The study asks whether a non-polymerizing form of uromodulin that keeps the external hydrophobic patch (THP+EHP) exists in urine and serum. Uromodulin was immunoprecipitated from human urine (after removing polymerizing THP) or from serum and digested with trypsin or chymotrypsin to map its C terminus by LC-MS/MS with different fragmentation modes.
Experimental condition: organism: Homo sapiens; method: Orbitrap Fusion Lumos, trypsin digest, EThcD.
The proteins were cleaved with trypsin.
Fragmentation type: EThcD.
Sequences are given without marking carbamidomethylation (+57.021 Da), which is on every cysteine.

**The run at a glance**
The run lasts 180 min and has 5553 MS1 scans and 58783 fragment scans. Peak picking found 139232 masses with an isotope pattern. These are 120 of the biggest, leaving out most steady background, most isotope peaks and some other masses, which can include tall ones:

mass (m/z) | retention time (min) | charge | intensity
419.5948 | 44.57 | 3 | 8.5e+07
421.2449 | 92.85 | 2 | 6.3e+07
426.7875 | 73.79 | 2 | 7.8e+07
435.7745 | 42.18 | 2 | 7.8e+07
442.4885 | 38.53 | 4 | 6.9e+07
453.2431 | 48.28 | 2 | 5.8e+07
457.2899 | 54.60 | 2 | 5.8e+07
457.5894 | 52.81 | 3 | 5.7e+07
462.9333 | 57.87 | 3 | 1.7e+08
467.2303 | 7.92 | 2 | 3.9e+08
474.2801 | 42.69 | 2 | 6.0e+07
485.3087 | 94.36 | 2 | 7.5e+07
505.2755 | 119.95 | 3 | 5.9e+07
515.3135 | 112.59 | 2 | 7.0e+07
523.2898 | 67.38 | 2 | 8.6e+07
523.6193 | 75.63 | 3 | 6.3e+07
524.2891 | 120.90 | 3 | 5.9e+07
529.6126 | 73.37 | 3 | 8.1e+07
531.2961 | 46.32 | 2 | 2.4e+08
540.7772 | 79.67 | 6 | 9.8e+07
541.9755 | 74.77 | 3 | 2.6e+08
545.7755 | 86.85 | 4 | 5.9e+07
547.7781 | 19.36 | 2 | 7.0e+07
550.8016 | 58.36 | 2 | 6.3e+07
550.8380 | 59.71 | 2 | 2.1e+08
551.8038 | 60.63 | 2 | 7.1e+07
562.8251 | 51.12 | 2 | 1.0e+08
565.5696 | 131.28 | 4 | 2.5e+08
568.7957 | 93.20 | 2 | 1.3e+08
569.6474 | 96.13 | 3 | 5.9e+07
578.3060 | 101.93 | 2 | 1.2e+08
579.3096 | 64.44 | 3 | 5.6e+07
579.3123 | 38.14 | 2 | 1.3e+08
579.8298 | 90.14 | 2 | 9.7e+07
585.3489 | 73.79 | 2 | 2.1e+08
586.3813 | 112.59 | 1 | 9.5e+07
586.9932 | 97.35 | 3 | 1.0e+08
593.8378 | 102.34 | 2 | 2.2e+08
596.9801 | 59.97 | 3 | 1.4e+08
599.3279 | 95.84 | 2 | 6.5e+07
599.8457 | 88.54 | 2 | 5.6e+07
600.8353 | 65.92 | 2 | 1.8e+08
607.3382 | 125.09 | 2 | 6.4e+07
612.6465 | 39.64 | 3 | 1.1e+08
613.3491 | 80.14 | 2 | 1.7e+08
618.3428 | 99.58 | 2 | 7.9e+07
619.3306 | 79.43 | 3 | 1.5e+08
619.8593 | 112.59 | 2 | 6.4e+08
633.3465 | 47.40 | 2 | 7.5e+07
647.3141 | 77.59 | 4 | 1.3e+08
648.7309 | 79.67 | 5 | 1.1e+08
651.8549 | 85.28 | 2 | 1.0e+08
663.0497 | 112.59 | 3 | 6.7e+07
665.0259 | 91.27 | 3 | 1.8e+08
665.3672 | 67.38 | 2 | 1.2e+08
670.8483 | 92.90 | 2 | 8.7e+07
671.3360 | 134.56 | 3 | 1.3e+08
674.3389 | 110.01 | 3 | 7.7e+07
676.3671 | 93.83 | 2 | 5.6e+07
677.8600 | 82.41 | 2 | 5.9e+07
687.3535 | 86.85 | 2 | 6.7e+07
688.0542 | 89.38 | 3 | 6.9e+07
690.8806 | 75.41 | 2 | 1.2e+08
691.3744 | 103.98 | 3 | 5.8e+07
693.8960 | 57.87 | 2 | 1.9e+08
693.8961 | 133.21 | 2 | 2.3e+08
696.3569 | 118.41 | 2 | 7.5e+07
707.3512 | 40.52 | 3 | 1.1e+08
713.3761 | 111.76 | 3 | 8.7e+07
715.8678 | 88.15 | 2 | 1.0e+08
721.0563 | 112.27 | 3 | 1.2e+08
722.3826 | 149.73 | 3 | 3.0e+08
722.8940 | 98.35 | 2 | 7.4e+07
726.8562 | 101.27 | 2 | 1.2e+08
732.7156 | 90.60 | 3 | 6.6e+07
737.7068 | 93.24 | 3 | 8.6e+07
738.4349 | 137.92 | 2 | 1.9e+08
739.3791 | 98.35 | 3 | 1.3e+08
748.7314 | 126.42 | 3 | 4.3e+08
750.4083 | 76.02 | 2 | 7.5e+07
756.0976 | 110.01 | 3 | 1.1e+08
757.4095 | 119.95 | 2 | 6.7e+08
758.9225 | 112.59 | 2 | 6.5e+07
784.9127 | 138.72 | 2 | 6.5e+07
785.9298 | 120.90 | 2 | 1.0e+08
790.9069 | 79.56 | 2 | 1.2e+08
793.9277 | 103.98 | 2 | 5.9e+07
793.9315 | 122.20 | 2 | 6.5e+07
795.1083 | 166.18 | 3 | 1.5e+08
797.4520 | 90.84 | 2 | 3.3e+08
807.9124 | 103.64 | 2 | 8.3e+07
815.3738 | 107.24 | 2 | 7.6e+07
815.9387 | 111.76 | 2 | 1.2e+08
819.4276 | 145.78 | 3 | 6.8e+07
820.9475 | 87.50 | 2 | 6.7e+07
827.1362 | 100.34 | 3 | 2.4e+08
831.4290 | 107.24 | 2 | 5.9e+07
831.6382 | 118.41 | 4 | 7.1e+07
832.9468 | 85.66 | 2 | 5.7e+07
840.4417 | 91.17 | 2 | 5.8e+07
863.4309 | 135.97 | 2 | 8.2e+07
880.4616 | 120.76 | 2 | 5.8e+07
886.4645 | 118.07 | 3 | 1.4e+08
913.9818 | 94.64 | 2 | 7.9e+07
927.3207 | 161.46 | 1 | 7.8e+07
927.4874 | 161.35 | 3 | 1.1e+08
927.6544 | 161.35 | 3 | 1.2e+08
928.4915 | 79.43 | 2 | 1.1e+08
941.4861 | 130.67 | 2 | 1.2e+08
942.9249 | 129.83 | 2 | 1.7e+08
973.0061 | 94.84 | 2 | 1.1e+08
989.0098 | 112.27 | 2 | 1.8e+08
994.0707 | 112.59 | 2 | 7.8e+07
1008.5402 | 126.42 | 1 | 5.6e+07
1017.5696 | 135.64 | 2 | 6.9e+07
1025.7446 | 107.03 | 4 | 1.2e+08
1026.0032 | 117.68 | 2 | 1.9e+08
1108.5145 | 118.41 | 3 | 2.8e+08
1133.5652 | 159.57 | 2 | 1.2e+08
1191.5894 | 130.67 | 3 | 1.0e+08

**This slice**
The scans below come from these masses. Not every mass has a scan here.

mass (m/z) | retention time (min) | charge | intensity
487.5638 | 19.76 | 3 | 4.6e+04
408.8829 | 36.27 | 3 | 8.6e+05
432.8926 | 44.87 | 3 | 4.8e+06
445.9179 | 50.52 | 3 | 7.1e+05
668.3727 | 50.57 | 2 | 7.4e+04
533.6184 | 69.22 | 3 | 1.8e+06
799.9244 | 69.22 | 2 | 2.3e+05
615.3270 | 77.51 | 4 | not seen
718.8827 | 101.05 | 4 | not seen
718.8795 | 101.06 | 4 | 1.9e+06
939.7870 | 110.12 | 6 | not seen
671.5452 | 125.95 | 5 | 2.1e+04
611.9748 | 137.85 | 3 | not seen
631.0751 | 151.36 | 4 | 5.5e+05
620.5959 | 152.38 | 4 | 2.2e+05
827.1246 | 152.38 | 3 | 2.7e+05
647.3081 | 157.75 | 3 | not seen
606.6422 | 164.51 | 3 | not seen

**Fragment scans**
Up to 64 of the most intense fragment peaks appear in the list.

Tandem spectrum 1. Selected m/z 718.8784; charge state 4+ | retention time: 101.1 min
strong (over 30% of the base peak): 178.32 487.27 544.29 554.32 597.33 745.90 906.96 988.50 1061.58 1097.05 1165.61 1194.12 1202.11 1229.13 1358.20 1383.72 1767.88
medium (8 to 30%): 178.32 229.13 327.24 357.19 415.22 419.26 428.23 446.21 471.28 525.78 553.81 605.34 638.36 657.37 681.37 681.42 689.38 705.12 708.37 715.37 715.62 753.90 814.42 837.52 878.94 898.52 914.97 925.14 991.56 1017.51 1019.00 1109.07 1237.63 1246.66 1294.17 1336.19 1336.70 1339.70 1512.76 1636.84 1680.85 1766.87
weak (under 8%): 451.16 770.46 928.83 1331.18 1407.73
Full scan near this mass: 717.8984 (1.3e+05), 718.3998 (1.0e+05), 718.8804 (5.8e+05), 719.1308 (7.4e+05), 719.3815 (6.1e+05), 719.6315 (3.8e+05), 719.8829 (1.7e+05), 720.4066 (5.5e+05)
Annotation:
y(11)++ 605.34
y(13)++ 689.38
y(14)++ 753.90
y(17)++ 914.97
y(26)+++ 925.14
z(4)+ 471.28
z(6)+ 681.42
z(7)+ 837.52
z(7)++ 419.26
z(10)++ 553.81
z(11)++ 597.33
z(13)++ 681.37
z(14)++ 745.90
z(15)++ 814.42
z(17)++ 906.96
z(18)++ 988.50
z(21)++ 1109.07
z(22)++ 1165.61
z(23)++ 1194.12
c(3)+ 327.24
c(4)+ 487.27
c(5)+ 544.29
c(6)+ 657.37
c(7)+ 770.46
c(9)+ 898.52
c(10)+ 1061.58
c(12)+ 1246.66
c(13)+ 1383.72
c(14)+ 1512.76
c(16)+ 1680.85
c(17)+ 1767.88
c(20)++ 1019.00
c(21)++ 1097.05
c(24)++ 1237.63
c(25)++ 1294.17
c(26)++ 1358.20
c(17)-H+ 1766.87
Putative peptide: VPLCGLIAGYNAHEAPSGPDRLPALQR
Reliability: high, 99%
Lower-ranked matches: none in contention

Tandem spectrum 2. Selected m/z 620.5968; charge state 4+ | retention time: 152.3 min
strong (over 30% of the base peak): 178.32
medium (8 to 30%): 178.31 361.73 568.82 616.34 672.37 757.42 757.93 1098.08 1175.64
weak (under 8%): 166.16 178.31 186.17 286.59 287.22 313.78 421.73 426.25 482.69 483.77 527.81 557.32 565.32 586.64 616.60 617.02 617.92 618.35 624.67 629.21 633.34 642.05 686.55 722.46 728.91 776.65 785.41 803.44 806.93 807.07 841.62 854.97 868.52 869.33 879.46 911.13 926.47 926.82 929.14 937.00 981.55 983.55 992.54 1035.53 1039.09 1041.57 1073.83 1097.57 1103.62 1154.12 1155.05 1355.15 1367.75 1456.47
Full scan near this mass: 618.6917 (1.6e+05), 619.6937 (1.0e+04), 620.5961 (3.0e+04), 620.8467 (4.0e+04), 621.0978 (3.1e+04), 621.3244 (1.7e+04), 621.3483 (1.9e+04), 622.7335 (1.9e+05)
Annotation:
y(10)++ 565.32
y(12)++ 672.37
y(13)++ 728.91
y(14)++ 757.42
y(16)++ 879.46
y(16)+++ 586.64
y(18)++ 992.54
z(10)++ 557.32
z(15)++ 806.93
z(20)++ 1097.57
z(21)++ 1154.12
b(6)+ 722.46
b(6)++ 361.73
b(7)++ 426.25
b(8)++ 483.77
b(10)++ 568.82
b(11)++ 618.35
c(2)+ 287.22
c(7)+ 868.52
c(8)+ 983.55
c(12)+ 1367.75
c(15)++ 854.97
c(17)++ 981.55
c(19)++ 1103.62
c(21)++ 1175.64
parent-NH3++++ 616.34
parent-NH3++++ iso1 616.60
y(14)++ iso1 757.93
z(20)++ iso1 1098.08
Putative peptide: RIEPLIEDGLVDEVLRPLMSGK
Reliability: high, 99%
Lower-ranked matches: none in contention

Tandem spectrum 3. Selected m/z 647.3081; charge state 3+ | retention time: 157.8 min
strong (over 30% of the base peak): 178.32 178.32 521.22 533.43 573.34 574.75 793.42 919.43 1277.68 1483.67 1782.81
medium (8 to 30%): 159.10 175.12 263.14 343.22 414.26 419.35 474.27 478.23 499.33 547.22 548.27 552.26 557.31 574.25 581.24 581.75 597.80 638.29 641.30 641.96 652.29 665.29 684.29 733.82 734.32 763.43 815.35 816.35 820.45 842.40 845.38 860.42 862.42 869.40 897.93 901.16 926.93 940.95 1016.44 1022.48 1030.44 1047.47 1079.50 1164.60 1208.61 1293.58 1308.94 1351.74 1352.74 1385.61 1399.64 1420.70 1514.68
Annotation:
y(1)+ 175.12
y(4)+ 474.27
y(5)+ 573.34
y(7)+ 793.42
y(10)++ 548.27
y(11)++ 597.80
z(1)+ 159.10
z(3)+ 343.22
z(5)+ 557.31
z(9)+ 1022.48
z(10)+ 1079.50
z(13)+ 1420.70
z(16)++ 926.93
b(7)+ 845.38
b(9)+ 1016.44
c(4)+ 521.22
c(7)+ 862.42
c(8)+ 919.43
c(13)+ 1483.67
c(16)+ 1782.81
parent-H2O+++ 641.30
Putative peptide: AWMDEIVGNMGYVDALR
Reliability: high, 99%
Lower-ranked matches: none in contention

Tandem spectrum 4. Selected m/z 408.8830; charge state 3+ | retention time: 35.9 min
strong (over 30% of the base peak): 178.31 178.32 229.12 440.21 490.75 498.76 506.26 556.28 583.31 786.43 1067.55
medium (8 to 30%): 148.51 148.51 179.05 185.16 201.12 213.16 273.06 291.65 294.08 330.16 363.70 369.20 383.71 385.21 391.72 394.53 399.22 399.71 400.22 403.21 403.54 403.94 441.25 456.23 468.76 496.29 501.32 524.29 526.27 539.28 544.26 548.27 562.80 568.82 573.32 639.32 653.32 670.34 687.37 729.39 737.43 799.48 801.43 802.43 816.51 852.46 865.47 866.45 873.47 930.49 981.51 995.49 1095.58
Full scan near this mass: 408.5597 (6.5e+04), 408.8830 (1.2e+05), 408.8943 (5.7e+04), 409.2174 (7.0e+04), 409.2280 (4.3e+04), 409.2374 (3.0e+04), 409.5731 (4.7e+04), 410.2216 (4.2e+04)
Annotation:
y(3)+ 369.20
y(4)+ 456.23
y(7)++ 391.72
y(8)++ 441.25
y(9)++ 498.76
y(10)++ 556.28
z(4)+ 440.21
z(5)+ 539.28
z(6)+ 653.32
z(7)++ 383.71
z(8)+ 865.47
z(9)++ 490.75
z(10)++ 548.27
b(2)+ 229.12
b(6)+ 670.34
c(5)+ 573.32
c(6)+ 687.37
c(7)+ 786.43
c(8)+ 873.47
c(9)+ 930.49
c(10)+ 1067.55
z(9)+H+ 981.51
a(2)+ 201.12
parent-NH3+++ 403.21
int VI-CO 185.16
int VI 213.16
Putative peptide: IDDVINVSGHR
Reliability: high, 99%
Lower-ranked matches: none in contention

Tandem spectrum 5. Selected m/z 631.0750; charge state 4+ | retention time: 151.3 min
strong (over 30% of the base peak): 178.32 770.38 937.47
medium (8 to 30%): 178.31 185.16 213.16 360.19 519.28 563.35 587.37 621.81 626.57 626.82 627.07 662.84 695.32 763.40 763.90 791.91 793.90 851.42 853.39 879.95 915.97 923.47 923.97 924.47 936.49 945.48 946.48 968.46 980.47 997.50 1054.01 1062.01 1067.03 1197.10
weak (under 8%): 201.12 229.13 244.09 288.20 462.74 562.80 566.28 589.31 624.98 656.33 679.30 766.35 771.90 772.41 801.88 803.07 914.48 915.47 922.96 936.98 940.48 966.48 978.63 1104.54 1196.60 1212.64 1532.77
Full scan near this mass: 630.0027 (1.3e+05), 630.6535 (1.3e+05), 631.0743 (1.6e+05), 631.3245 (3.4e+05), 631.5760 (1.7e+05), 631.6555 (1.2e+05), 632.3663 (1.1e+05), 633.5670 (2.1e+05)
Annotation:
y(18)++ 1062.01
y(20)+++ 770.38
z(5)+ 587.37
z(8)+ 936.49
z(11)++ 656.33
z(13)++ 763.40
z(14)++ 791.91
z(16)++ 922.96
z(18)++ 1054.01
b(2)+ 213.16
b(9)+ 980.47
c(5)+ 563.35
c(8)+ 940.48
c(9)+ 997.50
c(14)++ 793.90
c(15)++ 851.42
c(17)++ 968.46
c(21)++ 1196.60
a(2)+ 185.16
parent-H2O++++ 626.57
parent-H2O++++ iso1 626.82
parent-H2O++++ iso2 627.07
z(13)++ iso1 763.90
c(21)++ iso1 1197.10
Putative peptide: VLSVFDFDGTLTHHDSFVPFLK
Reliability: high, 99%
Lower-ranked matches: none in contention

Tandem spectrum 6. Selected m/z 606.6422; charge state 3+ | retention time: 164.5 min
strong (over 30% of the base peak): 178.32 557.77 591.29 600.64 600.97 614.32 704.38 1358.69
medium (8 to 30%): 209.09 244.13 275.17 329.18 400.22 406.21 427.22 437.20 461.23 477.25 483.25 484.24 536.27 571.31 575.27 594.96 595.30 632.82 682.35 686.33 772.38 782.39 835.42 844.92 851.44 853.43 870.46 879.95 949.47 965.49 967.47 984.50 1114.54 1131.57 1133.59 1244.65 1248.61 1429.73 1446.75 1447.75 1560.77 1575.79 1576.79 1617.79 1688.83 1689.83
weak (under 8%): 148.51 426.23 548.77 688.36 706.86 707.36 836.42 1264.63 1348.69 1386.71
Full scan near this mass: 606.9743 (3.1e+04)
Annotation:
y(3)+ 275.17
y(4)+ 406.21
y(5)+ 477.25
y(6)+ 591.29
y(7)+ 704.38
y(8)+ 851.44
y(8)++ 426.23
y(9)+ 965.49
y(9)++ 483.25
y(12)+ 1264.63
y(12)++ 632.82
y(13)++ 682.35
z(5)+ 461.23
z(6)+ 575.27
z(7)+ 688.36
z(8)+ 835.42
z(9)+ 949.47
z(11)+ 1133.59
z(12)+ 1248.61
z(14)+ 1446.75
z(15)+ 1575.79
b(7)+ 782.39
b(8)+ 853.43
b(9)+ 967.47
b(10)+ 1114.54
c(2)+ 244.13
c(5)+ 571.31
c(6)+ 686.33
c(8)+ 870.46
c(9)+ 984.50
c(10)+ 1131.57
c(11)+ 1244.65
c(12)+ 1358.69
c(13)+ 1429.73
c(14)+ 1560.77
c(15)+ 1617.79
c(16)+ 1688.83
y(16)-NH3++ 836.42
z(13)+H+ 1348.69
z(14)+H+ 1447.75
z(15)+H+ 1576.79
b(2)-H2O+ 209.09
b(4)-H2O+ 437.20
b(5)-H2O+ 536.27
parent-H2O+++ 600.64
parent-NH3+++ 600.97
c(16)+ iso1 1689.83
Putative peptide: EPEVVDLANFLNAMGAK
Reliability: high, 99%
Lower-ranked matches: none in contention

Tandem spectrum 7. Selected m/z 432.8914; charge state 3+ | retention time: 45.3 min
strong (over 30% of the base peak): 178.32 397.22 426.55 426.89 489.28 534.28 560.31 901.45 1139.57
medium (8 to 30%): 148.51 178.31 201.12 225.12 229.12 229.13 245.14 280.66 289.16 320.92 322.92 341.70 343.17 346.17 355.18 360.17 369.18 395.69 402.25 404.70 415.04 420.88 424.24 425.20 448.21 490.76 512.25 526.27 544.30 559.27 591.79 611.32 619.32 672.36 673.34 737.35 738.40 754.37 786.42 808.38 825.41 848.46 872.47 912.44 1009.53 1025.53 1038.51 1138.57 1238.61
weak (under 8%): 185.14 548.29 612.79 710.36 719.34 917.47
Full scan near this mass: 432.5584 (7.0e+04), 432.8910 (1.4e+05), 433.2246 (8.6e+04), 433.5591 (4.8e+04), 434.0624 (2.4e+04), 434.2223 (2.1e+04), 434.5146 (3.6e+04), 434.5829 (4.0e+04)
Annotation:
y(2)+ 289.16
y(3)+ 402.25
y(4)+ 489.28
y(4)++ 245.14
y(5)+ 560.31
y(5)++ 280.66
y(8)+ 917.47
z(5)+ 544.30
z(6)+ 673.34
z(7)+ 786.42
z(8)+ 901.45
z(9)+ 1038.51
b(6)+ 737.35
b(6)++ 369.18
b(7)+ 808.38
b(7)++ 404.70
b(8)++ 448.21
c(3)+ 397.22
c(4)+ 512.25
c(6)+ 754.37
c(7)+ 825.41
c(8)+ 912.44
c(9)+ 1025.53
c(10)+ 1139.57
b(2)-H2O+ 225.12
b(6)-H2O+ 719.34
b(6)-H2O++ 360.17
b(7)-H2O++ 395.69
parent-H2O+++ 426.89
int SL 201.12
int DI 229.12
Putative peptide: ELHDIEASLNR
Reliability: high, 99%
Lower-ranked matches: none in contention

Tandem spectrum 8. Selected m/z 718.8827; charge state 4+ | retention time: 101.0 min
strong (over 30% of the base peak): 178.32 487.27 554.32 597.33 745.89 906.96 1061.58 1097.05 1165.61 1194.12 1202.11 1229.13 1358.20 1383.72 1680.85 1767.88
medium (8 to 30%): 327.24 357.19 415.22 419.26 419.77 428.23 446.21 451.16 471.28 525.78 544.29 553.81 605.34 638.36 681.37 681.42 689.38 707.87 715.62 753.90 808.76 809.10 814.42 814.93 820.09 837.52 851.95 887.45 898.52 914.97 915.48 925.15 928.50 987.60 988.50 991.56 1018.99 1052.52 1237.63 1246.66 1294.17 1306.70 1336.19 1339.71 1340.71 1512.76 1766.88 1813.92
The same precursor as scan 1 and at about the same time. Recurring here: scan 1's z(11)++, z(13)++, z(14)++, z(15)++, z(17)++, z(18)++, z(22)++ and z(23)++.
Annotation:
y(11)++ 605.34
y(13)++ 689.38
y(14)++ 753.90
y(17)++ 914.97
y(26)+++ 925.15
z(4)+ 471.28
z(6)+ 681.42
z(7)+ 837.52
z(7)++ 419.26
z(10)++ 553.81
z(11)++ 597.33
z(13)++ 681.37
z(14)++ 745.89
z(15)++ 814.42
z(17)++ 906.96
z(18)++ 988.50
z(20)++ 1052.52
z(22)++ 1165.61
z(23)++ 1194.12
z(25)+++ 887.45
c(3)+ 327.24
c(4)+ 487.27
c(5)+ 544.29
c(9)+ 898.52
c(10)+ 1061.58
c(12)+ 1246.66
c(13)+ 1383.72
c(14)+ 1512.76
c(16)+ 1680.85
c(17)+ 1767.88
c(20)++ 1018.99
c(21)++ 1097.05
c(24)++ 1237.63
c(25)++ 1294.17
c(26)++ 1358.20
z(17)+H+ 1813.92
c(17)-H+ 1766.88
z(15)++ iso1 814.93
y(17)++ iso1 915.48
Putative peptide: VPLCGLIAGYNAHEAPSGPDRLPALQR
Reliability: fairly high, 90%
Lower-ranked matches: none in contention

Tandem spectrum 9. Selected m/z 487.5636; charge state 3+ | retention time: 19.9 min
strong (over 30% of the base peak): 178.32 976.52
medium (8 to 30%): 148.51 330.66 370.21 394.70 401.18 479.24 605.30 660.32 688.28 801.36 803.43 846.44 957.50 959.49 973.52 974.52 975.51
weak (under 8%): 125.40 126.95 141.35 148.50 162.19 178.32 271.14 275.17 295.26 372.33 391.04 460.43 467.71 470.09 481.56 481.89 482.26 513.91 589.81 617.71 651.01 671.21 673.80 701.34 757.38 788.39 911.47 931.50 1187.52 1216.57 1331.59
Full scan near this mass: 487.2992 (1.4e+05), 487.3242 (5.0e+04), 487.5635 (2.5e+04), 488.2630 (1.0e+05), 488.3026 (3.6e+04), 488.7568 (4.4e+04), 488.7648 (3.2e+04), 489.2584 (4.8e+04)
Annotation:
y(6)+ 660.32
y(6)++ 330.66
z(7)+ 757.38
z(11)+ 1187.52
b(6)+ 688.28
b(7)+ 801.36
b(7)++ 401.18
c(2)+ 275.17
c(11)+ 1216.57
c(12)+ 1331.59
parent-H2O+++ 481.56
parent-H2O+++ iso1 481.89
Putative peptide: KEDEDALPTEADK
Reliability: low, 60%
Lower-ranked matches: something unlisted - low, 40%

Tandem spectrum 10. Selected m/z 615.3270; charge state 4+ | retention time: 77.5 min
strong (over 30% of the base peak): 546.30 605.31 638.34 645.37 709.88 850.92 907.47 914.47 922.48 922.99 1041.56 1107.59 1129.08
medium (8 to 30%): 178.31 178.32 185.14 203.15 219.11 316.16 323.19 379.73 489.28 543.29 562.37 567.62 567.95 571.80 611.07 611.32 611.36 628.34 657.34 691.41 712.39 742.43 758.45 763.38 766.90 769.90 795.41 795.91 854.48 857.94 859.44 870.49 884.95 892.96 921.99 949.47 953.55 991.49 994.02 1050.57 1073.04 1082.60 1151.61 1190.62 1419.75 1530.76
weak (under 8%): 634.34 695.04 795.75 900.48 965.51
Annotation:
y(4)+ 489.28
y(5)+ 546.30
y(6)+ 645.37
y(6)++ 323.19
y(7)+ 758.45
y(7)++ 379.73
y(14)++ 795.91
y(16)++ 892.96
z(7)+ 742.43
z(8)+ 870.49
z(10)+ 1041.56
z(16)++ 884.95
z(17)++ 949.47
z(20)++ 1129.08
z(21)+++ 795.75
b(15)++ 850.92
b(15)+++ 567.62
b(16)++ 907.47
b(16)+++ 605.31
b(17)+++ 638.34
b(18)+++ 657.34
b(19)+++ 695.04
c(2)+ 203.15
c(5)+ 562.37
c(6)+ 691.41
c(10)++ 571.80
c(11)++ 628.34
c(12)++ 709.88
c(13)++ 766.90
c(14)++ 795.41
c(15)++ 859.44
c(17)++ 965.51
c(18)++ 994.02
c(19)++ 1050.57
c(20)++ 1107.59
b(11)-NH3++ 611.32
parent-NH3++++ 611.07
b(15)+++ iso1 567.95
Putative peptide: GKLFVEHGQEIYNGQIVGLNSR
Reliability: high, 99%
Lower-ranked matches: none in contention

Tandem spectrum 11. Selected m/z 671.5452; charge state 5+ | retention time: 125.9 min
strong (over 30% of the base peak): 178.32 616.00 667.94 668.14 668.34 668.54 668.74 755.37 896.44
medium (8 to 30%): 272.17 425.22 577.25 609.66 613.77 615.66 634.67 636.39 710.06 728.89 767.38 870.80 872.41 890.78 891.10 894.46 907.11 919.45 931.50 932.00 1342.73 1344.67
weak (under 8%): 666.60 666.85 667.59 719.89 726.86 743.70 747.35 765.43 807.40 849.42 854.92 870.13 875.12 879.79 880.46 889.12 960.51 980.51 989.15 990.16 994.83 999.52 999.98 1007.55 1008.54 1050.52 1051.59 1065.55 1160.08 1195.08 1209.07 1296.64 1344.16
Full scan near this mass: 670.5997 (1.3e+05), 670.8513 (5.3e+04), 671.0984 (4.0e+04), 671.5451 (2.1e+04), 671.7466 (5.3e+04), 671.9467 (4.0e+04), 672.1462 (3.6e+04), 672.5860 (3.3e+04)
Annotation:
y(2)+ 272.17
y(11)++ 613.77
y(13)++ 726.86
y(14)++ 755.37
z(10)++ 577.25
z(14)++ 747.35
z(23)++ 1160.08
z(26)+++ 907.11
z(28)+++ 989.15
b(17)+++ 615.66
b(18)+++ 634.67
b(20)+++ 710.06
c(5)+ 636.39
c(6)+ 765.43
c(7)+ 880.46
c(17)++ 931.50
c(25)+++ 870.13
c(28)+++ 980.51
b(15)-NH3++ 807.40
b(19)-NH3++ 999.52
parent-H2O^5 667.94
parent-NH3^5 668.14
b(17)+++ iso1 616.00
parent-NH3^5 iso1 668.34
parent-NH3^5 iso2 668.54
parent-NH3^5 iso3 668.74
c(17)++ iso1 932.00
Putative peptide: FKPFVEDRLPAMAAGTLGLIGHPGDYPACPR
Reliability: fairly high, 90%
Lower-ranked matches: none in contention

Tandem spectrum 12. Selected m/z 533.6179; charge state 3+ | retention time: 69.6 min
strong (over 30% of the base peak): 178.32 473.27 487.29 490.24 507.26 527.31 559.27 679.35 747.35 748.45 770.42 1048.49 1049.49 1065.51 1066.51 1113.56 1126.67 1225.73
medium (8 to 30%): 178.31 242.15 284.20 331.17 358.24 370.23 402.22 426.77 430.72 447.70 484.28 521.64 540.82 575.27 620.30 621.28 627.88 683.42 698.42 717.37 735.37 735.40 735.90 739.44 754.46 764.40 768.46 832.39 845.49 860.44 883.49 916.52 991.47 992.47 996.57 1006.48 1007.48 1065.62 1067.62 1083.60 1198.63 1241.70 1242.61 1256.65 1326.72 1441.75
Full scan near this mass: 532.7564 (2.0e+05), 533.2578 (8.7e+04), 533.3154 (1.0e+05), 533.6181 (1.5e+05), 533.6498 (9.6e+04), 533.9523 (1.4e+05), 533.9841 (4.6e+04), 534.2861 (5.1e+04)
Annotation:
y(5)+ 620.30
y(12)++ 679.35
z(3)+ 402.22
z(6)+ 717.37
z(7)+ 832.39
z(10)+ 1113.56
z(11)+ 1242.61
z(13)++ 735.37
b(2)+ 242.15
c(3)+ 358.24
c(4)+ 487.29
c(7)+ 768.46
c(8)+ 883.49
c(9)+ 996.57
c(10)+ 1083.60
c(11)+ 1198.63
c(12)+ 1326.72
c(13)+ 1441.75
Putative peptide: IQVELPADISDKDR
Reliability: high, 99%
Lower-ranked matches: none in contention

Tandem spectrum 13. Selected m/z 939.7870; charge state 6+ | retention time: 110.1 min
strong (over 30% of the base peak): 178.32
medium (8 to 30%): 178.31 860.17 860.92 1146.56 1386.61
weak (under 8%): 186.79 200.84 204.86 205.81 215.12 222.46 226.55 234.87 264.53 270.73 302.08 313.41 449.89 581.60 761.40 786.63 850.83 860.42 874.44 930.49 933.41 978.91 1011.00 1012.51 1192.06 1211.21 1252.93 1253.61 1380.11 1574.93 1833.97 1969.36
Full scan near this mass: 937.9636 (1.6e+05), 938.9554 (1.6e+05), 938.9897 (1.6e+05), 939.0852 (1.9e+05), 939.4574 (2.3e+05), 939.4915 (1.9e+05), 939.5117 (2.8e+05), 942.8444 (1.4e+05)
Annotation: no assignments
Putative peptide: unidentified

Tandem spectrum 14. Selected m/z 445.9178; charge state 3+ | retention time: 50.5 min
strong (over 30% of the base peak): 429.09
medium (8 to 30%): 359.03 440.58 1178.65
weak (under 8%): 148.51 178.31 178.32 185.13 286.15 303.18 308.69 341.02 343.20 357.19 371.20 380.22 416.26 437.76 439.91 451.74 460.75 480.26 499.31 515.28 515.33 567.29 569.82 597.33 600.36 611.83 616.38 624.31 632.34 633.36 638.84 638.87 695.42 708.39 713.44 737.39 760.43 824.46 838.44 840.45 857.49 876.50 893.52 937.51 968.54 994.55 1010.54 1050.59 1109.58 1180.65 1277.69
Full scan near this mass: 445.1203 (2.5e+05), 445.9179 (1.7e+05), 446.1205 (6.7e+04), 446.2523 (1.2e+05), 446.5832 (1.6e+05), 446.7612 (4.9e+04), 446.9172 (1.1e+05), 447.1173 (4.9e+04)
Annotation:
y(2)+ 303.18
y(3)+ 416.26
y(4)+ 515.33
y(5)+ 616.38
y(5)++ 308.69
y(11)++ 611.83
z(4)+ 499.31
z(5)+ 600.36
z(6)+ 713.44
z(8)+ 857.49
z(9)+ 994.55
z(10)+ 1109.58
b(9)++ 460.75
c(3)+ 343.20
c(4)+ 480.26
c(5)+ 567.29
c(6)+ 624.31
c(7)+ 737.39
c(8)+ 838.44
c(9)+ 937.51
c(10)+ 1050.59
c(11)+ 1178.65
y(2)-NH3+ 286.15
b(9)-H2O++ 451.74
parent-H2O+++ 439.91
Putative peptide: LPDHSGLTVLQR
Reliability: high, 99%
Lower-ranked matches: none in contention

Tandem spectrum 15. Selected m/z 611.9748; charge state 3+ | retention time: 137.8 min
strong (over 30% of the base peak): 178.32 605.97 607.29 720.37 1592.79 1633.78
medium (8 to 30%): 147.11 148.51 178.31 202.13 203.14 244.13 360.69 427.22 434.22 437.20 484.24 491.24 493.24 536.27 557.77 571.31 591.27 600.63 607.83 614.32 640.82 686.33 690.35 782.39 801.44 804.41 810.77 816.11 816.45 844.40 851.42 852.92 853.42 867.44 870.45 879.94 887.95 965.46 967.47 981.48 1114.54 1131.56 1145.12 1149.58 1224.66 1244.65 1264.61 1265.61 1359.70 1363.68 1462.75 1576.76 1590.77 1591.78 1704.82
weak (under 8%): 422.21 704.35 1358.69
Relative to scan 6, this peptide measures about 16.00 Da heavier. Shared peaks include scan 6's b(10)+, c(2)+, c(5)+, c(6)+, c(8)+, c(10)+, c(11)+ and c(12)+. Moved by the same mass: scan 6's c(14)+ to 1576.76, c(15)+ to 1633.78, c(16)+ to 1704.82, y(4)+ to 422.21, y(5)+ to 493.24.
Annotation:
y(1)+ 147.11
y(4)+ 422.21
y(5)+ 493.24
y(6)+ 607.29
y(7)+ 720.37
y(7)++ 360.69
y(8)+ 867.44
y(8)++ 434.22
y(9)+ 981.48
y(9)++ 491.24
y(12)++ 640.82
y(13)++ 690.35
y(15)++ 804.41
z(2)+ 202.13
z(6)+ 591.27
z(7)+ 704.35
z(8)+ 851.42
z(9)+ 965.46
z(11)+ 1149.58
z(12)+ 1264.61
z(13)+ 1363.68
z(14)+ 1462.75
z(15)+ 1591.78
b(7)+ 782.39
b(8)+ 853.42
b(9)+ 967.47
b(10)+ 1114.54
c(2)+ 244.13
c(5)+ 571.31
c(6)+ 686.33
c(8)+ 870.45
c(10)+ 1131.56
c(11)+ 1244.65
c(12)+ 1358.69
c(14)+ 1576.76
c(15)+ 1633.78
c(16)+ 1704.82
y(15)-NH3+ 1590.77
z(2)+H+ 203.14
z(12)+H+ 1265.61
z(15)+H+ 1592.79
b(4)-H2O+ 437.20
b(5)-H2O+ 536.27
parent-H2O+++ 605.97
c(12)+ iso1 1359.70
Putative peptide: EPEVVDLANFLNAM(+15.99)GAK
Reliability: high, 99%
Lower-ranked matches: none in contention

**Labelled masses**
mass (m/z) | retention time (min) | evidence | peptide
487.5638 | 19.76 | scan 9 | KEDEDALPTEADK (uncertain)
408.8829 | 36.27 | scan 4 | IDDVINVSGHR
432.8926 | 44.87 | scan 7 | ELHDIEASLNR
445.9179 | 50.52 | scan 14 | LPDHSGLTVLQR
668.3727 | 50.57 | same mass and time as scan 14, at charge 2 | LPDHSGLTVLQR
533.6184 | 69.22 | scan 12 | IQVELPADISDKDR
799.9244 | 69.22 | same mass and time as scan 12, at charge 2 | IQVELPADISDKDR
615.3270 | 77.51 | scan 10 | GKLFVEHGQEIYNGQIVGLNSR
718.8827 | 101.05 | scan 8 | VPLCGLIAGYNAHEAPSGPDRLPALQR
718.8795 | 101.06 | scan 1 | VPLCGLIAGYNAHEAPSGPDRLPALQR
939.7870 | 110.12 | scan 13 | unlabelled
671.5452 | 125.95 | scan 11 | FKPFVEDRLPAMAAGTLGLIGHPGDYPACPR
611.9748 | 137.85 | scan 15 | EPEVVDLANFLNAM(+15.99)GAK
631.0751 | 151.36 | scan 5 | VLSVFDFDGTLTHHDSFVPFLK
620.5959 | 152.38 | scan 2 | RIEPLIEDGLVDEVLRPLMSGK
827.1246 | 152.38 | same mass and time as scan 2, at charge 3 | RIEPLIEDGLVDEVLRPLMSGK
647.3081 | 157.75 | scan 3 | AWMDEIVGNMGYVDALR
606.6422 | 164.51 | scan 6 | EPEVVDLANFLNAMGAK